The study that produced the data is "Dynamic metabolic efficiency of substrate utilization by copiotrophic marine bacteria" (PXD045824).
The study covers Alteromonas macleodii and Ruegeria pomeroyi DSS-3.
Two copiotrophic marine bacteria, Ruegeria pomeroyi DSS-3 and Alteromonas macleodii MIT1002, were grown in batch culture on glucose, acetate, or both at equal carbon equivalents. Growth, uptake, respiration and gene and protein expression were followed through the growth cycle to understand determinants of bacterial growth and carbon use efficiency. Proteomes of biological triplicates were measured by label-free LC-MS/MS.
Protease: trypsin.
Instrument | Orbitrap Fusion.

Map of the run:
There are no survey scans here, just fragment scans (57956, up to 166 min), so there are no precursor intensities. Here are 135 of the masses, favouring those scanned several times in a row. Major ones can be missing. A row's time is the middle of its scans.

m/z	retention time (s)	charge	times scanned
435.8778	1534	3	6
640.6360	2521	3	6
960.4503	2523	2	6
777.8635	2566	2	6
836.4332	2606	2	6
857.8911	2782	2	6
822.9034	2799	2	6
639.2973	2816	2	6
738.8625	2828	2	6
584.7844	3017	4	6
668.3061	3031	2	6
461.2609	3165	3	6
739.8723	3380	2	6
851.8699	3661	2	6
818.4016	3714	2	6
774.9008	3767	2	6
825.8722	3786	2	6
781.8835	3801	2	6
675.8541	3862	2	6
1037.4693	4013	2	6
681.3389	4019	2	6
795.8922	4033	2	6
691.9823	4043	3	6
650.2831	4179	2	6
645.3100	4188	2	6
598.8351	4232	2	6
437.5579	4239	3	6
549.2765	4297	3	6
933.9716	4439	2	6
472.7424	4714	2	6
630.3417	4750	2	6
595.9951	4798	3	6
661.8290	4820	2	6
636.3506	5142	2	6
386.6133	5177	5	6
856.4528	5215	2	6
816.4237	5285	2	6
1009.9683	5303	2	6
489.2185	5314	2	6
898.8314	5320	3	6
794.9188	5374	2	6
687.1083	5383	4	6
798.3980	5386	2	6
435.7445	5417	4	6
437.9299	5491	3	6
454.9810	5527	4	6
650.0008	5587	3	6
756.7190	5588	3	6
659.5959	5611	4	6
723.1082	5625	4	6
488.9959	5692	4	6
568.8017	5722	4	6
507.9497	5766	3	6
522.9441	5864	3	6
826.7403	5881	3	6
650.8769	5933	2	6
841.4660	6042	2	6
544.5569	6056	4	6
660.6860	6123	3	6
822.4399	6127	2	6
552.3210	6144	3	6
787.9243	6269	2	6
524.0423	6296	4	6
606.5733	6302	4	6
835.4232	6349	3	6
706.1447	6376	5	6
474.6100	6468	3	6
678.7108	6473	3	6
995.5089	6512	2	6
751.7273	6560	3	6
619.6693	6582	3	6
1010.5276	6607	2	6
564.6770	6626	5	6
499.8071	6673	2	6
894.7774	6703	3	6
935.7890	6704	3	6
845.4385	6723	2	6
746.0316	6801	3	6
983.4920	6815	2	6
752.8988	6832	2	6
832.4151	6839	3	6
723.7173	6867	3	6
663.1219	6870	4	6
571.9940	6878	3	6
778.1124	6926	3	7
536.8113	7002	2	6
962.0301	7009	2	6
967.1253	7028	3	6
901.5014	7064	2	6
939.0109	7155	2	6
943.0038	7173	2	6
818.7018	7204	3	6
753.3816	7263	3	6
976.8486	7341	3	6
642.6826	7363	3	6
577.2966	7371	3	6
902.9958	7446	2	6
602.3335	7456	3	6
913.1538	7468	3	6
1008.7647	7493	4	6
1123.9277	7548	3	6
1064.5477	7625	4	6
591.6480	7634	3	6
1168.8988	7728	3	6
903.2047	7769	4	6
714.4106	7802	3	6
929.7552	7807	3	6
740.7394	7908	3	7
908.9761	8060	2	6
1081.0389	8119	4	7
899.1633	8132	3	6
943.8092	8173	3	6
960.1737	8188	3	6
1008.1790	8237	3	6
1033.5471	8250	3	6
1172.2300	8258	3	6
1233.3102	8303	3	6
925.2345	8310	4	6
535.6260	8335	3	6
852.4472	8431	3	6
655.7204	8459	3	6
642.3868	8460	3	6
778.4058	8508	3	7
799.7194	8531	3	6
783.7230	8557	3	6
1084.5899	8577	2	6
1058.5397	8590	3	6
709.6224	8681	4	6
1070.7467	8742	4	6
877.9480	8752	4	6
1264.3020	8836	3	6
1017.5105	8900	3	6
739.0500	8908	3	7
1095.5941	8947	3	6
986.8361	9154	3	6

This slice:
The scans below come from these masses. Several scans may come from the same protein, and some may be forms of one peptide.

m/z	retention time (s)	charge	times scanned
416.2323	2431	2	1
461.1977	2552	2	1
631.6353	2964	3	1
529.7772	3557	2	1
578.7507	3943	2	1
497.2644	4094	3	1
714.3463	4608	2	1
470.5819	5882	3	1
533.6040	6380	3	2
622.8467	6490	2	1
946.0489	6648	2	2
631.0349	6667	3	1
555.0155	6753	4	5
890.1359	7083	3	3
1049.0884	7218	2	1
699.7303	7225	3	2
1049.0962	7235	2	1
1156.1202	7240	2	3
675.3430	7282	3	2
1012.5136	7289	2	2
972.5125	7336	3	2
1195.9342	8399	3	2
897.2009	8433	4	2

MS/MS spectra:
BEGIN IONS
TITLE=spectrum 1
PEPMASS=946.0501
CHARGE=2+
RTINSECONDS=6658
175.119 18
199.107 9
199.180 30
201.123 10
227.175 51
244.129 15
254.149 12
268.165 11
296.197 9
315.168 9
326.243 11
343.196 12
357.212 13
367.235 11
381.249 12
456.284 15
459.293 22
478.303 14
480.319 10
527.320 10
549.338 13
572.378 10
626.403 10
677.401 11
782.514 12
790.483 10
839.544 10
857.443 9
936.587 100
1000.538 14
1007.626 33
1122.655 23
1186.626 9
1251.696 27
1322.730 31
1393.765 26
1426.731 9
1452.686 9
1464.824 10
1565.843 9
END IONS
First choice: IIVTAAAEDAPGPLLAQLK
Estimated confidence: 99%
Protein: Protein-L-isoaspartate O-methyltransferase (pcm, Q5LQ09)
Ions assigned:
936.59  y9+
227.18  b2+
1007.63  y10+
1322.73  y13+
199.18  a2+
1251.70  y12+
1393.77  y14+
1122.66  y11+
459.29  y4+
244.13  internal TAA
478.30  internal PGPLL
549.34  internal PGPLLA
343.20  internal VTAA
381.25  internal GPLL
782.51  y7+
326.24  b3+
268.17  internal GPL
1464.82  y15+
839.54  y8+
201.12  internal VT
480.32  b5-H2O+
572.38  y5+
1565.84  y16+
315.17  internal TAAA

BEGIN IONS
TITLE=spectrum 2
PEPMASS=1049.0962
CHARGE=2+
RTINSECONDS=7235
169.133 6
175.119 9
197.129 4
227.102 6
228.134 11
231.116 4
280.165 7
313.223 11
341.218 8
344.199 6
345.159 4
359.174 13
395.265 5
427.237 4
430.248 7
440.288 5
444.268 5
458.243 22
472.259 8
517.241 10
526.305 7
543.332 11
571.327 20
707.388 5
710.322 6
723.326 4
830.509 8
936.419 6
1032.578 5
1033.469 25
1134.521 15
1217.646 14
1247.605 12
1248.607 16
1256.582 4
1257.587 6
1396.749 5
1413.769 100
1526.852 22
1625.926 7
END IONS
First choice: IGGIMVLPVGQSDTVQTLIR
Estimated confidence: 90%
Protein: Protein-L-isoaspartate O-methyltransferase (pcm, Q5LQ09)
Ions assigned:
1413.77  y13+
1526.85  y14+
571.33  b6+
1217.65  y11+
359.17  internal GGIM
543.33  a6+
228.13  b3+
313.22  a4+
175.12  y1+
830.51  y7+
472.26  b5+
341.22  b4+
1625.93  y15+
169.13  internal PV-CO
344.20  internal IMV
1396.75  y13-NH3+
707.39  y13++
197.13  internal PV
231.12  internal MV
Probably co-isolated: EGPETVGALC[+57.0215]LEPVTAGGGVITPPEGYWER (3+, m/z 1047.84): y5+ 710.32, y7+ 936.42, y8+ 1033.47, y9+ 1134.52, y10+ 1247.61, b12+ 1256.58

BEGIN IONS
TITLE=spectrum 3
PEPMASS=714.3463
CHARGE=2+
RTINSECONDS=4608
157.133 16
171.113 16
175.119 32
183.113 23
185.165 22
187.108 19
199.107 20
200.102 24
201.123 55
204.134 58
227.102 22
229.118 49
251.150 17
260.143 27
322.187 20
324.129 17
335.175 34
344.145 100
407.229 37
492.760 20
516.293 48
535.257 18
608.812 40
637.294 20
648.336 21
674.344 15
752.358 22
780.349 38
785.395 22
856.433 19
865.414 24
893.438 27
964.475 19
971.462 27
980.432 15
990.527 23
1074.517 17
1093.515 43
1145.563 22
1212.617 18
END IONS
First choice: LDDLDAHLAEMKG
Estimated confidence: 99%
Protein: 2-hydroxychromene-2-carboxylate isomerase (nahD, Q5LNP5)
Ions assigned:
344.15  b3+
204.13  y2+
201.12  a2+
229.12  b2+
1093.52  b10+
780.35  b7+
335.18  y3+
893.44  b8+
971.46  y9+
260.14  internal MK
752.36  a7+
785.40  y7+
648.34  y6+
322.19  internal AHL
964.48  b9+
856.43  y8+
187.11  y2-NH3+
535.26  y5+
324.13  internal DAH
251.15  internal HL

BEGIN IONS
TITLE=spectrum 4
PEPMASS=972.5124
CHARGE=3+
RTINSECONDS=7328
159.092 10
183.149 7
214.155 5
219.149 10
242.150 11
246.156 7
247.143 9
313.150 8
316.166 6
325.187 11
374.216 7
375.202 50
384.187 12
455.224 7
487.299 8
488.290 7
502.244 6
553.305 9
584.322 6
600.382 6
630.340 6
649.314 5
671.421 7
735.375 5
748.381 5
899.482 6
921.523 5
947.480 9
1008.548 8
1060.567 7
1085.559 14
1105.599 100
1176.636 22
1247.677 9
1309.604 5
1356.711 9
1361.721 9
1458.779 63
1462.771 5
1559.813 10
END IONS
First choice: TGLPLNMKPAFWPTNAAPSSYAIIAAGR
Estimated confidence: 90%
Protein: 2-hydroxychromene-2-carboxylate isomerase (nahD, Q5LNP5)
Ions assigned:
1105.60  y11+
1176.64  y12+
384.19  internal PTNA
325.19  internal PLN
1559.81  y16+
159.09  W immonium
1361.72  y14+
553.31  y11++
1247.68  y13+
1356.71  b12+
313.15  internal PTN
1008.55  y10+
487.30  y5+
455.22  internal PTNAA
671.42  y7+
374.22  y4+
316.17  internal PAF
502.24  internal PAFW
584.32  internal PLNMK
600.38  y6+
921.52  y9+
1462.77  y15+

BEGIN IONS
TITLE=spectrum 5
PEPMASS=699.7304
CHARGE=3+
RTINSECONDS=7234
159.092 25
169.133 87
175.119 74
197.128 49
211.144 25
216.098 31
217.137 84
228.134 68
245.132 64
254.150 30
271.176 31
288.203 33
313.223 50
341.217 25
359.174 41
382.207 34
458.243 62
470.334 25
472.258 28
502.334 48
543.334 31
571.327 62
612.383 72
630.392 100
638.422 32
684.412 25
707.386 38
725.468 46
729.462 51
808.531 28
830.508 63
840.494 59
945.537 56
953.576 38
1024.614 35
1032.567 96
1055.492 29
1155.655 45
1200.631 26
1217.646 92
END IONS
The same neutral mass as scan 2, at another charge and at about the same time. The peaks in common include that scan's b3+, b4+, b5+, b6+, y1+, y7+, y11+ and y13++.
First choice: IGGIMVLPVGQSDTVQTLIR
Estimated confidence: 99%
Protein: Protein-L-isoaspartate O-methyltransferase (pcm, Q5LQ09)
Ions assigned:
630.39  y5+
1032.57  y9+
1217.65  y11+
169.13  internal PV-CO
175.12  y1+
612.38  y5-H2O+
228.13  b3+
830.51  y7+
571.33  b6+
945.54  y8+
729.46  y6+
313.22  a4+
197.13  internal PV
502.33  y4+
359.17  internal GGIM
707.39  y13++
382.21  internal PVGQ
288.20  y2+
216.10  internal QS
271.18  y2-NH3+
543.33  a6+
254.15  internal PVG
472.26  b5+
1200.63  y11-NH3+
684.41  b7+
211.14  internal LP
341.22  b4+
Probably co-isolated: MIMALDLPVQLR (2+, m/z 700.39): b2+ 245.13, y6+ 725.47, y7+ 840.49, y8+ 953.58, y9+ 1024.61, y10+ 1155.66

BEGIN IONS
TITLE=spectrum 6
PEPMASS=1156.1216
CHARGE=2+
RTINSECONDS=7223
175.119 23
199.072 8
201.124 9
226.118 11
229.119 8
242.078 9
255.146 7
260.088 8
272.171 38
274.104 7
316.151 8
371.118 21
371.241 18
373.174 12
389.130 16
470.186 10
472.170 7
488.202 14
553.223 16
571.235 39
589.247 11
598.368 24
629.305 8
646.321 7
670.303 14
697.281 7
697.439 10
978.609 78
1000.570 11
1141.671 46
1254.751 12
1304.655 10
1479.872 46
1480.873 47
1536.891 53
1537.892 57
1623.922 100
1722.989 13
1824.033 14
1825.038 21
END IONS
First choice: DGSEVTVSGPQLYPALVGAVVPR
Estimated confidence: 99%
Protein: Zinc metalloprotease (SPO1668, Q5LSU8)
Ions assigned:
1623.92  y16+
978.61  y10+
1537.89  y15+ 13C
1536.89  y15+
1480.87  y14+ 13C
1141.67  y11+
1479.87  y14+
571.24  b6-H2O+
272.17  y2+
598.37  y6+
175.12  y1+
1825.04  y18+ 13C
371.12  b4-H2O+
371.24  y3+
389.13  b4+
1824.03  y18+
488.20  b5+
670.30  b7-H2O+
1722.99  y17+
1254.75  y12+
373.17  internal GSEV
226.12  internal PQ
589.25  b6+
697.44  y7+
470.19  b5-H2O+
201.12  internal VT
242.08  b3-H2O+
316.15  internal SEV
229.12  internal EV
260.09  b3+
255.15  y2-NH3+
274.10  internal GSE

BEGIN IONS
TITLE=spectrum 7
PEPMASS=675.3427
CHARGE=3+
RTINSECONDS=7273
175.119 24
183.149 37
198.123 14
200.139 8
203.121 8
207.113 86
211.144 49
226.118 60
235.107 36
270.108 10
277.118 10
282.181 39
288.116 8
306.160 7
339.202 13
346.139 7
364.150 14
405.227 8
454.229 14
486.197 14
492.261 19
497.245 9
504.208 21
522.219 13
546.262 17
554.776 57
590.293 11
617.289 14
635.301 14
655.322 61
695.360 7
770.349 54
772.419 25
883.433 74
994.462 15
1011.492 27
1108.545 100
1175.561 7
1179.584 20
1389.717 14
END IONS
First choice: SFESALPLAPQLDYSVMR
Estimated confidence: 99%
Protein: Zinc metalloprotease (SPO1668, Q5LSU8)
Ions assigned:
1108.55  y9+
207.11  a2+
883.43  y7+
655.32  y5+
226.12  internal PQ
554.78  y9++
770.35  y6+
211.14  internal LP
282.18  internal ALP
183.15  internal LP-CO
235.11  b2+
1011.49  y8+
175.12  y1+
504.21  b5-H2O+
1179.58  y10+
492.26  y4+
546.26  y9-NH3++
994.46  y8-NH3+
454.23  internal PQLD
635.30  b6+
364.15  b3+
1389.72  y12+
198.12  internal PQ-CO
617.29  b6-H2O+
339.20  internal PQL
522.22  b5+
590.29  y10++
270.11  internal ESA-H2O
277.12  internal FE
497.25  y8-H2O++
288.12  internal ESA
405.23  y3+
695.36  y12++
306.16  y2+
346.14  b3-H2O+

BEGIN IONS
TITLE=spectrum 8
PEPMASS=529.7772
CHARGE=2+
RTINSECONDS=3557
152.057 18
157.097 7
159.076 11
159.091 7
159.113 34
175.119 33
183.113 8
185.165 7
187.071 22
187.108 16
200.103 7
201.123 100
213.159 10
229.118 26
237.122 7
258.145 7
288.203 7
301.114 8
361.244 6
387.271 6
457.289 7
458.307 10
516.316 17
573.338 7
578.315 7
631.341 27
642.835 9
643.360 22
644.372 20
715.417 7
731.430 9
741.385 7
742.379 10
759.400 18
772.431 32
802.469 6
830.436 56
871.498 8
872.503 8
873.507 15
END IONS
First choice: DIAQDEVIR
Estimated confidence: 99%
Protein: 2-hydroxychromene-2-carboxylate isomerase (nahD, Q5LNP5)
Ions assigned:
201.12  a2+
830.44  y7+
175.12  y1+
631.34  y5+
229.12  b2+
759.40  y6+
516.32  y4+
213.16  internal VI
742.38  y6-NH3+
200.10  internal AQ
741.39  y6-H2O+
185.17  internal VI-CO
288.20  y2+
387.27  y3+

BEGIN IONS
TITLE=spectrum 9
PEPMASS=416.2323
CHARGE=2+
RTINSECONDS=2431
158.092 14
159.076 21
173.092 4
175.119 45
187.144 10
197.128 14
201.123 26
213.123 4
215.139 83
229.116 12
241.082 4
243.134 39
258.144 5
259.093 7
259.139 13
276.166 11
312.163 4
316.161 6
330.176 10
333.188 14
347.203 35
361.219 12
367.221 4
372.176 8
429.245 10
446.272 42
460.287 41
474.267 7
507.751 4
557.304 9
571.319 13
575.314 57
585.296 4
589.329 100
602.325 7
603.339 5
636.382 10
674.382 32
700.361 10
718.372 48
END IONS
First choice: LEEIATR
Estimated confidence: 99%
Protein: 2-hydroxychromene-2-carboxylate isomerase (nahD, Q5LNP5)
Ions assigned:
589.33  y5+
215.14  a2+
718.37  y6+
175.12  y1+
460.29  y4+
243.13  b2+
347.20  y3+
158.09  y1-NH3+
571.32  y5-H2O+
259.14  y2-NH3+
276.17  y2+
330.18  y3-NH3+
700.36  y6-H2O+
372.18  b3+
259.09  internal EE
241.08  internal EE-H2O
173.09  internal AT

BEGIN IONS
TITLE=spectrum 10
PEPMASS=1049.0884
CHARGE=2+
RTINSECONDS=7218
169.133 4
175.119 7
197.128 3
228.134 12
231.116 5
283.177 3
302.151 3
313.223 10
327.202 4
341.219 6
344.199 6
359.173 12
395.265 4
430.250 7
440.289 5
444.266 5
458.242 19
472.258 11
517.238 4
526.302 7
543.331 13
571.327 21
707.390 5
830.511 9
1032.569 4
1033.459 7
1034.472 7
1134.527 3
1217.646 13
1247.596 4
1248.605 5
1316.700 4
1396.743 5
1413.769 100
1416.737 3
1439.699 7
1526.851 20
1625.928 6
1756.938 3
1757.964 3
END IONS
The same neutral mass as scan 5, at another charge and at about the same time. Recurring here: that scan's b4+, b5+, b6+, y1+, y7+, y9+, y11+ and y13++.
First choice: IGGIMVLPVGQSDTVQTLIR
Estimated confidence: 99%
Protein: Protein-L-isoaspartate O-methyltransferase (pcm, Q5LQ09)
Ions assigned:
1413.77  y13+
571.33  b6+
1526.85  y14+
1217.65  y11+
543.33  a6+
359.17  internal GGIM
228.13  b3+
472.26  b5+
313.22  a4+
830.51  y7+
175.12  y1+
341.22  b4+
1625.93  y15+
344.20  internal IMV
231.12  internal MV
707.39  y13++
444.27  a5+
1396.74  y13-NH3+
1032.57  y9+
169.13  internal PV-CO
197.13  internal PV
302.15  internal GIM

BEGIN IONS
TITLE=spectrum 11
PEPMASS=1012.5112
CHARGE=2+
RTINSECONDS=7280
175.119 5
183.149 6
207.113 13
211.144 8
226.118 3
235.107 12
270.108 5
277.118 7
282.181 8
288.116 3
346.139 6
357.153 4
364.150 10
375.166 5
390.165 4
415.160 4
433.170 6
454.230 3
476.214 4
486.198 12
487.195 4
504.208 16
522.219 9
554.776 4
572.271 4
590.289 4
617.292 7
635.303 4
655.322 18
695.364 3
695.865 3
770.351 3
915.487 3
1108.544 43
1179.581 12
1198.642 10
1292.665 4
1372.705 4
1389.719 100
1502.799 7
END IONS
The same neutral mass as scan 7, at another charge and at about the same time. Recurring here: scan 7's y5+, y6+, y9+, y9++, y10+, y10++, y12+ and y12++.
First choice: SFESALPLAPQLDYSVMR
Estimated confidence: 99%
Protein: Zinc metalloprotease (SPO1668, Q5LSU8)
Ions assigned:
1389.72  y12+
1108.54  y9+
655.32  y5+
504.21  b5-H2O+
207.11  a2+
1179.58  y10+
235.11  b2+
364.15  b3+
522.22  b5+
282.18  internal ALP
211.14  internal LP
1502.80  y13+
617.29  b6-H2O+
277.12  internal FE
433.17  b4-H2O+
346.14  b3-H2O+
183.15  internal LP-CO
175.12  y1+
1292.67  y11+
590.29  y10++
554.78  y9++
635.30  b6+
226.12  internal PQ
695.87  y12++ 13C
454.23  internal PQLD
695.36  y12++
770.35  y6+

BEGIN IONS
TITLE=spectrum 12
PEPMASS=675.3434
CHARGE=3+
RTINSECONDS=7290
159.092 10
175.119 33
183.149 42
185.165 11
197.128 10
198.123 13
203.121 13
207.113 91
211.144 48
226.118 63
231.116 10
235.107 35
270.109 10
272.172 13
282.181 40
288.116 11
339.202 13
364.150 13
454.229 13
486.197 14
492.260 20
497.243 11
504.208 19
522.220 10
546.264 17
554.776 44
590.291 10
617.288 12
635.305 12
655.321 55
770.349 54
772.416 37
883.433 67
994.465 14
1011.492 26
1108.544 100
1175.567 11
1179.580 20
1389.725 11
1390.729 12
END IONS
The same neutral mass as scan 11, at another charge and at about the same time. Recurring here: scan 11's y1+, y5+, y6+, y9+, y9++, y10+, y10++ and y12+.
First choice: SFESALPLAPQLDYSVMR
Estimated confidence: 99%
Protein: Zinc metalloprotease (SPO1668, Q5LSU8)
Ions assigned:
1108.54  y9+
207.11  a2+
883.43  y7+
226.12  internal PQ
655.32  y5+
770.35  y6+
211.14  internal LP
554.78  y9++
183.15  internal LP-CO
282.18  internal ALP
235.11  b2+
175.12  y1+
1011.49  y8+
492.26  y4+
1179.58  y10+
504.21  b5-H2O+
546.26  y9-NH3++
994.47  y8-NH3+
198.12  internal PQ-CO
339.20  internal PQL
203.12  internal VM-CO
454.23  internal PQLD
364.15  b3+
617.29  b6-H2O+
635.31  b6+
1390.73  y12+ 13C
497.24  y8-H2O++
1389.73  y12+
522.22  b5+
231.12  internal VM
590.29  y10++

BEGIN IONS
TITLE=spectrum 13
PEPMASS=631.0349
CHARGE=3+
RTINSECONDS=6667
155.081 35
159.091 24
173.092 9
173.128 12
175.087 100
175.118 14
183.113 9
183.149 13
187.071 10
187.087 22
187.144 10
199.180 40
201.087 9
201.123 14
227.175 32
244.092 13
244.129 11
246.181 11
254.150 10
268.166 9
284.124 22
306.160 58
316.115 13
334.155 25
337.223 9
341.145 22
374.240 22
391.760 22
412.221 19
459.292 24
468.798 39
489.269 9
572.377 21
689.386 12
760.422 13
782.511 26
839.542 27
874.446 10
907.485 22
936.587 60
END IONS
Same neutral mass as scan 1, in a different charge state and at about the same time. The peaks in common include that scan's b2+, y4+, y5+, y7+, y8+ and y9+.
First choice: IIVTAAAEDAPGPLLAQLK
Estimated confidence: 90%
Protein: Protein-L-isoaspartate O-methyltransferase (pcm, Q5LQ09)
Ions assigned:
936.59  y9+
199.18  a2+
468.80  y9++
227.18  b2+
839.54  y8+
782.51  y7+
459.29  y4+
391.76  y7++
341.15  internal DAPG
284.12  internal DAP
572.38  y5+
316.12  internal AED
244.13  internal TAA
268.17  internal GPL
Probably co-isolated: FWPGEGVGMGKDHTIFATVDGAVK (4+, m/z 630.56): y2+ 246.18, b2+ 334.16, y4+ 374.24, y5+ 489.27, y7+ 689.39, y8+ 760.42, y9+ 907.49

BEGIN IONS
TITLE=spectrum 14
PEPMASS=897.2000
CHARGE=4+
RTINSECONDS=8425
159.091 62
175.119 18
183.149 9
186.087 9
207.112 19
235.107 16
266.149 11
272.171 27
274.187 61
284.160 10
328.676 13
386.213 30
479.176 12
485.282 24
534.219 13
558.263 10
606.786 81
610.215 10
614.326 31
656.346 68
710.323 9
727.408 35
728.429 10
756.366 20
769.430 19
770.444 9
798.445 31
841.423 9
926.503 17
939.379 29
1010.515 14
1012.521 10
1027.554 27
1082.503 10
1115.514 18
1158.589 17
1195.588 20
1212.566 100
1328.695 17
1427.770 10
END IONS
First choice: AYEDMPLPIAC[+57.0215]GQTISQPSVVGLMTQALEVNPR
Estimated confidence: 90%
Protein: Protein-L-isoaspartate O-methyltransferase (pcm, Q5LQ09)
Ions assigned:
656.35  y12-NH3++
727.41  y6+
798.45  y7+
614.33  y5+
386.21  y3+
272.17  y2+
1027.55  y9+
485.28  y4+
207.11  a2+
175.12  y1+
1328.70  y12+
1158.59  y10+
926.50  y8+
235.11  b2+
1010.52  y9-NH3+
479.18  b4+
266.15  internal PSV-H2O
284.16  internal PSV
1427.77  y13+
610.22  b5+
186.09  internal GQ

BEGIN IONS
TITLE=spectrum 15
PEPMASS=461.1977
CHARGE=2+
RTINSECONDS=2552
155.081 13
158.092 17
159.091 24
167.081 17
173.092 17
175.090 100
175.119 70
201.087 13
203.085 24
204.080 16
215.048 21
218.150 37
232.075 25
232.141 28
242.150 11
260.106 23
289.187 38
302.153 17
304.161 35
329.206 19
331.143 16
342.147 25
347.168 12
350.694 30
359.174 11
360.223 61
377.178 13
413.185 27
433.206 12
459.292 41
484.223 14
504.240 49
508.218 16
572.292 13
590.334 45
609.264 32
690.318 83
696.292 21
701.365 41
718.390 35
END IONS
First choice: AC[+57.0215]WAEER
Estimated confidence: 99%
Protein: 2-hydroxychromene-2-carboxylate isomerase (nahD, Q5LNP5)
Ions assigned:
690.32  y5+
175.12  y1+
504.24  y4+
304.16  y2+
232.08  b2+
159.09  W immonium
158.09  y1-NH3+
204.08  a2+
433.21  y3+
Probably co-isolated: AMQMVAAAK (2+, m/z 460.74): b2+ 203.09, y2+ 218.15, y3+ 289.19, b3+ 331.14, y4+ 360.22, y5+ 459.29, y6+ 590.33, y7+ 718.39

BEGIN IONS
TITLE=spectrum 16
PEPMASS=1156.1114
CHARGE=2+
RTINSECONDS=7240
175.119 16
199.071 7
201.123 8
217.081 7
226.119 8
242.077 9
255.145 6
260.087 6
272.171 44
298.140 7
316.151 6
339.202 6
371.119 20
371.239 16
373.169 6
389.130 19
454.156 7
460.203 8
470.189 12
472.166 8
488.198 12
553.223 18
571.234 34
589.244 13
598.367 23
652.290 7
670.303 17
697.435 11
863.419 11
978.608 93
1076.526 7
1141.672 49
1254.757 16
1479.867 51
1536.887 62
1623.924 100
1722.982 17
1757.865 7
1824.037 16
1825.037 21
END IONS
The same precursor as scan 6 and at about the same time. Shared peaks include that scan's y10+, y11+, y12+, y14+, y15+, y16+, y17+ and y18+.
First choice: DGSEVTVSGPQLYPALVGAVVPR
Estimated confidence: 90%
Protein: Zinc metalloprotease (SPO1668, Q5LSU8)
Ions assigned:
1623.92  y16+
978.61  y10+
1536.89  y15+
1479.87  y14+
1141.67  y11+
272.17  y2+
571.23  b6-H2O+
598.37  y6+
1825.04  y18+ 13C
371.12  b4-H2O+
389.13  b4+
1722.98  y17+
670.30  b7-H2O+
1254.76  y12+
175.12  y1+
371.24  y3+
1824.04  y18+
589.24  b6+
488.20  b5+
470.19  b5-H2O+
697.44  y7+
242.08  b3-H2O+
226.12  internal PQ
201.12  internal VT
460.20  a5+
298.14  internal SEV-H2O
199.07  internal SE-H2O
217.08  internal SE
260.09  b3+
339.20  internal PQL
373.17  internal GSEV
316.15  internal SEV
255.15  y2-NH3+

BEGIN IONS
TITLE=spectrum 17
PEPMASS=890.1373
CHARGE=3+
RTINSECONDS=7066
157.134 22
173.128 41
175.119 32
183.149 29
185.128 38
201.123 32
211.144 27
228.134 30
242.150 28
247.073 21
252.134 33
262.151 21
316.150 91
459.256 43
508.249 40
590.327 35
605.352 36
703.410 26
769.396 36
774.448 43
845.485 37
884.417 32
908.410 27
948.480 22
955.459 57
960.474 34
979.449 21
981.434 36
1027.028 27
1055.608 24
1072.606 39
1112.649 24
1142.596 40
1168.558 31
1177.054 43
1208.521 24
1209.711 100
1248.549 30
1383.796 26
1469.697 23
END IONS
First choice: IGVASGQAFEPATETPGPLAALATGVSR
Estimated confidence: 90%
Protein: Zinc metalloprotease (SPO1668, Q5LSU8)
Ions assigned:
774.45  y8+
845.49  y9+
605.35  y13++
590.33  y6+
960.47  b10+
252.13  internal PGP
175.12  y1+
228.13  internal GVA
703.41  y7+
1112.65  y12+
262.15  y2+
Probably co-isolated: SLDMMLGALNC[+57.0215]PFGTGHMGVTAENVADEHQISR (4+, m/z 890.41): b2+ 201.12, b3+ 316.15, y6+ 769.40, y7+ 884.42, y8+ 955.46, y13+ 1469.70

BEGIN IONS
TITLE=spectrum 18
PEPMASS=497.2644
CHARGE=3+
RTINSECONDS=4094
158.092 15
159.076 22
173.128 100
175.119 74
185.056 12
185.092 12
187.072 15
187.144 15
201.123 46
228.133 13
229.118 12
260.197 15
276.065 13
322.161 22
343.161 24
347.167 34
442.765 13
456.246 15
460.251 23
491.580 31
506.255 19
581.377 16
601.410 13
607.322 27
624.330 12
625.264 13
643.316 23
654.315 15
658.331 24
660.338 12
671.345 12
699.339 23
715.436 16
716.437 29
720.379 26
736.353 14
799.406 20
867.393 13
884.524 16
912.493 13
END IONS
First choice: unknown

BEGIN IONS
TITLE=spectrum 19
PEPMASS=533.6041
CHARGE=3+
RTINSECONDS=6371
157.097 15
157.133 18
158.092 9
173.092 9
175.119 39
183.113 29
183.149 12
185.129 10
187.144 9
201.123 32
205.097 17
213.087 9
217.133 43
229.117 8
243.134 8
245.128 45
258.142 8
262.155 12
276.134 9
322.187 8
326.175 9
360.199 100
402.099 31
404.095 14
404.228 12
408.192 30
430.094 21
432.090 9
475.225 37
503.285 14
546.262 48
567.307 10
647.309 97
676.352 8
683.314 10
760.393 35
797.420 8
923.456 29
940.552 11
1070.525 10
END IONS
First choice: GVFGAPFYITADGQR
Estimated confidence: 99%
Protein: 2-hydroxychromene-2-carboxylate isomerase (nahD, Q5LNP5)
Ions assigned:
360.20  y3+
647.31  y6+
546.26  y5+
245.13  internal PF
217.13  internal PF-CO
175.12  y1+
475.23  y4+
760.39  y7+
408.19  internal PFY
923.46  y8+
205.10  internal FG
157.10  b2+
1070.53  y9+
173.09  internal TA
158.09  y1-NH3+
276.13  internal FGA

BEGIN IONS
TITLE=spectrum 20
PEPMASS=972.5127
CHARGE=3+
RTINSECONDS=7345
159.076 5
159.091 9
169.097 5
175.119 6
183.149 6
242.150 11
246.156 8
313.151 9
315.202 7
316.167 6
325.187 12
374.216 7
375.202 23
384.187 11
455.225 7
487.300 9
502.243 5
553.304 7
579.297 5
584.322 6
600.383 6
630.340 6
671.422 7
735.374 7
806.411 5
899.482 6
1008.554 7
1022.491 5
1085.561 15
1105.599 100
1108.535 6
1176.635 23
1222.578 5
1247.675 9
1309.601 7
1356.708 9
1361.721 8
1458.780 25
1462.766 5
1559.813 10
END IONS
The same precursor as scan 4 and at about the same time. Shared peaks include scan 4's y10+, y11+, y11++, y12+, y13+, y14+, y15+ and y16+.
First choice: TGLPLNMKPAFWPTNAAPSSYAIIAAGR
Estimated confidence: 90%
Protein: 2-hydroxychromene-2-carboxylate isomerase (nahD, Q5LNP5)
Ions assigned:
1105.60  y11+
1176.64  y12+
325.19  internal PLN
384.19  internal PTNA
1559.81  y16+
1247.68  y13+
159.09  W immonium
313.15  internal PTN
1356.71  b12+
487.30  y5+
1361.72  y14+
1008.55  y10+
671.42  y7+
455.23  internal PTNAA
374.22  y4+
553.30  y11++
316.17  internal PAF
600.38  y6+
584.32  internal PLNMK
175.12  y1+
502.24  internal PAFW
169.10  internal PA
1462.77  y15+
159.08  b2+

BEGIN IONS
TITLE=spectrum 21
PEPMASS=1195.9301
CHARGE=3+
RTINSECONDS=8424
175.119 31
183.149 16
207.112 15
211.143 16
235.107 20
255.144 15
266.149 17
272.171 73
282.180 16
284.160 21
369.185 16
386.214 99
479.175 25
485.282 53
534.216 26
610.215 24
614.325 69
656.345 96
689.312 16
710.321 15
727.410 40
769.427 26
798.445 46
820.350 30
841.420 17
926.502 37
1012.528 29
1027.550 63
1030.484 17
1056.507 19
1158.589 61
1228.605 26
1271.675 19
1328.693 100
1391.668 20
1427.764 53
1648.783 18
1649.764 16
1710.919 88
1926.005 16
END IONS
The same neutral mass as scan 14, in a different charge state and at about the same time. Recurring here: scan 14's y5+, y6+, y7+, y8+, y9+, y10+, y12+ and y13+.
First choice: AYEDMPLPIAC[+57.0215]GQTISQPSVVGLMTQALEVNPR
Estimated confidence: 99%
Protein: Protein-L-isoaspartate O-methyltransferase (pcm, Q5LQ09)
Ions assigned:
1328.69  y12+
386.21  y3+
1710.92  y16+
272.17  y2+
614.33  y5+
1027.55  y9+
1158.59  y10+
1427.76  y13+
485.28  y4+
798.45  y7+
727.41  y6+
926.50  y8+
175.12  y1+
820.35  b7+
479.18  b4+
610.22  b5+
284.16  internal PSV
235.11  b2+
1271.68  y11+
1030.48  b9+
266.15  internal PSV-H2O
282.18  internal PIA
369.19  y3-NH3+
211.14  internal PL
1926.01  y18+
183.15  internal PL-CO
207.11  a2+
255.14  y2-NH3+
Probably co-isolated: GGQQEVLQAAIDKGDITIVGEAYTDGWLPANAQR (3+, m/z 1195.60): y6+ 656.35, y7+ 769.43, y9+ 1012.53, y11+ 1228.61, y12+ 1391.67

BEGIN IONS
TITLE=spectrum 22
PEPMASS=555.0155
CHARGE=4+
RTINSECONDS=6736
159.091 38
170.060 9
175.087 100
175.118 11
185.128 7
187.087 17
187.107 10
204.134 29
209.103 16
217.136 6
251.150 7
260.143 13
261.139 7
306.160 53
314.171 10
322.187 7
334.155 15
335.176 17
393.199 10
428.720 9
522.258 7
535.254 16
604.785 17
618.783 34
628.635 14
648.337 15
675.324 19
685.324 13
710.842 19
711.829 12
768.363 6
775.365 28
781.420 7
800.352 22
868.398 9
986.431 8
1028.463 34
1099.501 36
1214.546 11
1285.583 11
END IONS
Against scan 3, this peptide measures about 789.35 Da heavier. The peaks in common include scan 3's y2+, y3+, y5+ and y6+.
First choice: FWGQDRLDDLDAHLAEMKG
Estimated confidence: 90%
Protein: 2-hydroxychromene-2-carboxylate isomerase (nahD, Q5LNP5)
Ions assigned:
306.16  a2+
159.09  W immonium
204.13  y2+
335.18  y3+
535.25  y5+
334.16  b2+
648.34  y6+
628.64  y17+++
314.17  internal LAE
393.20  y7++
187.11  y2-NH3+
428.72  y8++
322.19  internal AHL
768.36  y7-NH3+

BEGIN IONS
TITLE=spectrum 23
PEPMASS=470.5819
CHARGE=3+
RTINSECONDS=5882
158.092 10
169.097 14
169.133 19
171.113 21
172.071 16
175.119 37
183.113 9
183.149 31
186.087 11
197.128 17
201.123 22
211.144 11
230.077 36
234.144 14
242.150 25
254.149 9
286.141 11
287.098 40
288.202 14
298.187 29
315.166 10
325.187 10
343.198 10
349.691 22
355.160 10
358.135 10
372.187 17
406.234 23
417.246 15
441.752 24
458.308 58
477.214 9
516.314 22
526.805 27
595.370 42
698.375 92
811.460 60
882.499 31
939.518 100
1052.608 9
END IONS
First choice: AGGGDLGALCHGILR
Estimated confidence: 99%
Protein: 2-hydroxychromene-2-carboxylate isomerase (nahD, Q5LNP5)
Ions assigned:
939.52  y9+
698.38  y6+
811.46  y7+
458.31  y4+
595.37  y5+
287.10  internal GGGD
175.12  y1+
230.08  internal GGD
882.50  y8+
298.19  y5++
526.81  y10++
242.15  internal LGA
441.75  y8++
406.23  y7++
349.69  y6++
171.11  internal LG
172.07  internal GGG
288.20  y2+
186.09  b3+
286.14  internal GDL
358.14  b5+
158.09  a3+
1052.61  y10+

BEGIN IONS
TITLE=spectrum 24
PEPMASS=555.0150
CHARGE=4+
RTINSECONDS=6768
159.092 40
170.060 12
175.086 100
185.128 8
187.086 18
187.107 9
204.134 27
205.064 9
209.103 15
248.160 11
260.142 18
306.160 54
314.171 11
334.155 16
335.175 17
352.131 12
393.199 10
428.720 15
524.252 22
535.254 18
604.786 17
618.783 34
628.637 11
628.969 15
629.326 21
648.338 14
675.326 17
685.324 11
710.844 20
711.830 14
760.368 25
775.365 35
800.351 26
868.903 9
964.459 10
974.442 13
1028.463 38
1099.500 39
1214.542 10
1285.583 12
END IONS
Same precursor as scan 22. Recurring here: that scan's b2+, y2+, y3+, y5+, y6+, y7++, y8++ and y17+++.
First choice: FWGQDRLDDLDAHLAEMKG
Estimated confidence: 90%
Protein: 2-hydroxychromene-2-carboxylate isomerase (nahD, Q5LNP5)
Ions assigned:
306.16  a2+
159.09  W immonium
204.13  y2+
535.25  y5+
335.18  y3+
334.16  b2+
428.72  y8++
628.97  y17+++ 13C
648.34  y6+
628.64  y17+++
314.17  internal LAE
393.20  y7++
868.90  b15-NH3++
187.11  y2-NH3+

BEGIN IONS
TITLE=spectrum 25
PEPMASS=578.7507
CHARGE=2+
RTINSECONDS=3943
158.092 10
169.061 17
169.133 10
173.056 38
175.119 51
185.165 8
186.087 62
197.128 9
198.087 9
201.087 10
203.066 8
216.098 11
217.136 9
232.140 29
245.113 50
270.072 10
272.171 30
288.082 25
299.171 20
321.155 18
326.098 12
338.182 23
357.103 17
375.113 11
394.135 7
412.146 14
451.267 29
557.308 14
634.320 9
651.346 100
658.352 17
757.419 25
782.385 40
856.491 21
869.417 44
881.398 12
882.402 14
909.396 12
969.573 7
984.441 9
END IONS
First choice: DGDSMAEIYR
Estimated confidence: 99%
Protein: Zinc metalloprotease (SPO1668, Q5LSU8)
Ions assigned:
651.35  y5+
175.12  y1+
869.42  y7+
782.39  y6+
173.06  b2+
451.27  y3+
288.08  b3+
338.18  y2+
321.16  y2-NH3+
357.10  b4-H2O+
375.11  b4+
201.09  internal AE
270.07  b3-H2O+
158.09  y1-NH3+
634.32  y5-NH3+
984.44  y8+
203.07  internal DS

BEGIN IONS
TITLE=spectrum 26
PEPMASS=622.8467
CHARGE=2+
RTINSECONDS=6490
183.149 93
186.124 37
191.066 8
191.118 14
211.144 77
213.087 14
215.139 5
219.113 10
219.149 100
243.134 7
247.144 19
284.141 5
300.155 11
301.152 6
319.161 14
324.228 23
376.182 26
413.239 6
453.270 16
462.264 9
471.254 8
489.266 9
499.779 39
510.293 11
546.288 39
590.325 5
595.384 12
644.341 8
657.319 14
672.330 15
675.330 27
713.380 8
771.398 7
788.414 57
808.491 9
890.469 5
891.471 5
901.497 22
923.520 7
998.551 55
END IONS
First choice: FVPLLEGLGKDG
Estimated confidence: 99%
Protein: Protein-L-isoaspartate O-methyltransferase (pcm, Q5LQ09)
Ions assigned:
219.15  a2+
183.15  internal PL-CO
211.14  internal PL
788.41  y8+
998.55  y10+
499.78  y10++
546.29  y6+
186.12  internal GK
675.33  y7+
376.18  y4+
324.23  internal PLL
901.50  y9+
247.14  b2+
453.27  internal PLLE
319.16  y3+
657.32  y7-H2O+
300.16  internal LEG
510.29  internal PLLEG
489.27  y5+
471.25  y5-H2O+
191.07  y2+
243.13  internal LE
301.15  y3-H2O+
413.24  internal LLEG
215.14  internal LE-CO

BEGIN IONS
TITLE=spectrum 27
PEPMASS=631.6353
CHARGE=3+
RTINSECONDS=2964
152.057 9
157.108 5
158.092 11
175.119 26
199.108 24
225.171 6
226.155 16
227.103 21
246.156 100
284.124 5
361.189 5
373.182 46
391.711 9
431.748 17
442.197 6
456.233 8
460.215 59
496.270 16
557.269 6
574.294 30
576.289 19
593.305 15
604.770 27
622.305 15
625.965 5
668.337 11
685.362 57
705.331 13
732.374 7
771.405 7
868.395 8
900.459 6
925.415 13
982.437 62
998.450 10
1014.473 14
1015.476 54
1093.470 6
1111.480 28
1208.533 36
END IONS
First choice: RTDSPKPEGGYETNWR
Estimated confidence: 99%
Protein: Zinc metalloprotease (SPO1668, Q5LSU8)
Ions assigned:
982.44  y8+
460.22  b4+
685.36  b6+
373.18  b3+
1208.53  y10+
1111.48  y9+
604.77  y10++
175.12  y1+
199.11  internal PE-CO
227.10  internal PE
576.29  y4+
226.16  internal PK
705.33  y5+
925.42  y7+
668.34  b6-NH3+
158.09  y1-NH3+
391.71  b7++
456.23  b8++
868.40  y6+
557.27  b5+
1093.47  y9-H2O+
157.11  y1-H2O+
284.12  internal PEG

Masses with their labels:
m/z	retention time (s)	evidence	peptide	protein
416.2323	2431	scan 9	LEEIATR	nahD
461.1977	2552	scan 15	AC[+57.0215]WAEER	nahD
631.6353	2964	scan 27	RTDSPKPEGGYETNWR	Zinc metalloprotease (Q5LSU8)
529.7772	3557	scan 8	DIAQDEVIR	nahD
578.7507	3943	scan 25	DGDSMAEIYR	Zinc metalloprotease (Q5LSU8)
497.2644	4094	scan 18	unassigned	-
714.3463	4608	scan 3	LDDLDAHLAEMKG	nahD
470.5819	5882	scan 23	AGGGDLGALCHGILR	nahD
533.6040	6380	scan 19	GVFGAPFYITADGQR	nahD
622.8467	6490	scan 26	FVPLLEGLGKDG	pcm
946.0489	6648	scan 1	IIVTAAAEDAPGPLLAQLK	pcm
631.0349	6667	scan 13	IIVTAAAEDAPGPLLAQLK	pcm
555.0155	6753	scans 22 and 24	FWGQDRLDDLDAHLAEMKG	nahD
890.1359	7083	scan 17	IGVASGQAFEPATETPGPLAALATGVSR	Zinc metalloprotease (Q5LSU8)
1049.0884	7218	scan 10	IGGIMVLPVGQSDTVQTLIR	pcm
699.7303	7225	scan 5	IGGIMVLPVGQSDTVQTLIR	pcm
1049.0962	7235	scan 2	IGGIMVLPVGQSDTVQTLIR	pcm
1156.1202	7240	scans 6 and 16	DGSEVTVSGPQLYPALVGAVVPR	Zinc metalloprotease (Q5LSU8)
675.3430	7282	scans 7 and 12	SFESALPLAPQLDYSVMR	Zinc metalloprotease (Q5LSU8)
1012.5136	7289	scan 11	SFESALPLAPQLDYSVMR	Zinc metalloprotease (Q5LSU8)
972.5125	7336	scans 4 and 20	TGLPLNMKPAFWPTNAAPSSYAIIAAGR	nahD
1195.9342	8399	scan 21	AYEDMPLPIAC[+57.0215]GQTISQPSVVGLMTQALEVNPR	pcm
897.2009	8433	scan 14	AYEDMPLPIAC[+57.0215]GQTISQPSVVGLMTQALEVNPR	pcm

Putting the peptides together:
- Scans 1, 2, 5, 10, 13, 14, 21 and 26: 4 peptides of Protein-L-isoaspartate O-methyltransferase (pcm, Q5LQ09). These scans cover residues 47-79, 148-186 and 204-215 of its 215 residues.
- Scans 3, 4, 8, 9, 15, 19, 20, 22, 23 and 24: 8 peptides of 2-hydroxychromene-2-carboxylate isomerase (nahD, Q5LNP5). These scans cover residues 22-28, 74-132 and 167-200 of its 200 residues.
- Scans 6, 7, 11, 12, 16, 17, 25 and 27: 5 peptides of Zinc metalloprotease (SPO1668, Q5LSU8). These scans cover residues 92-101, 198-238 and 297-340 of its 456 residues.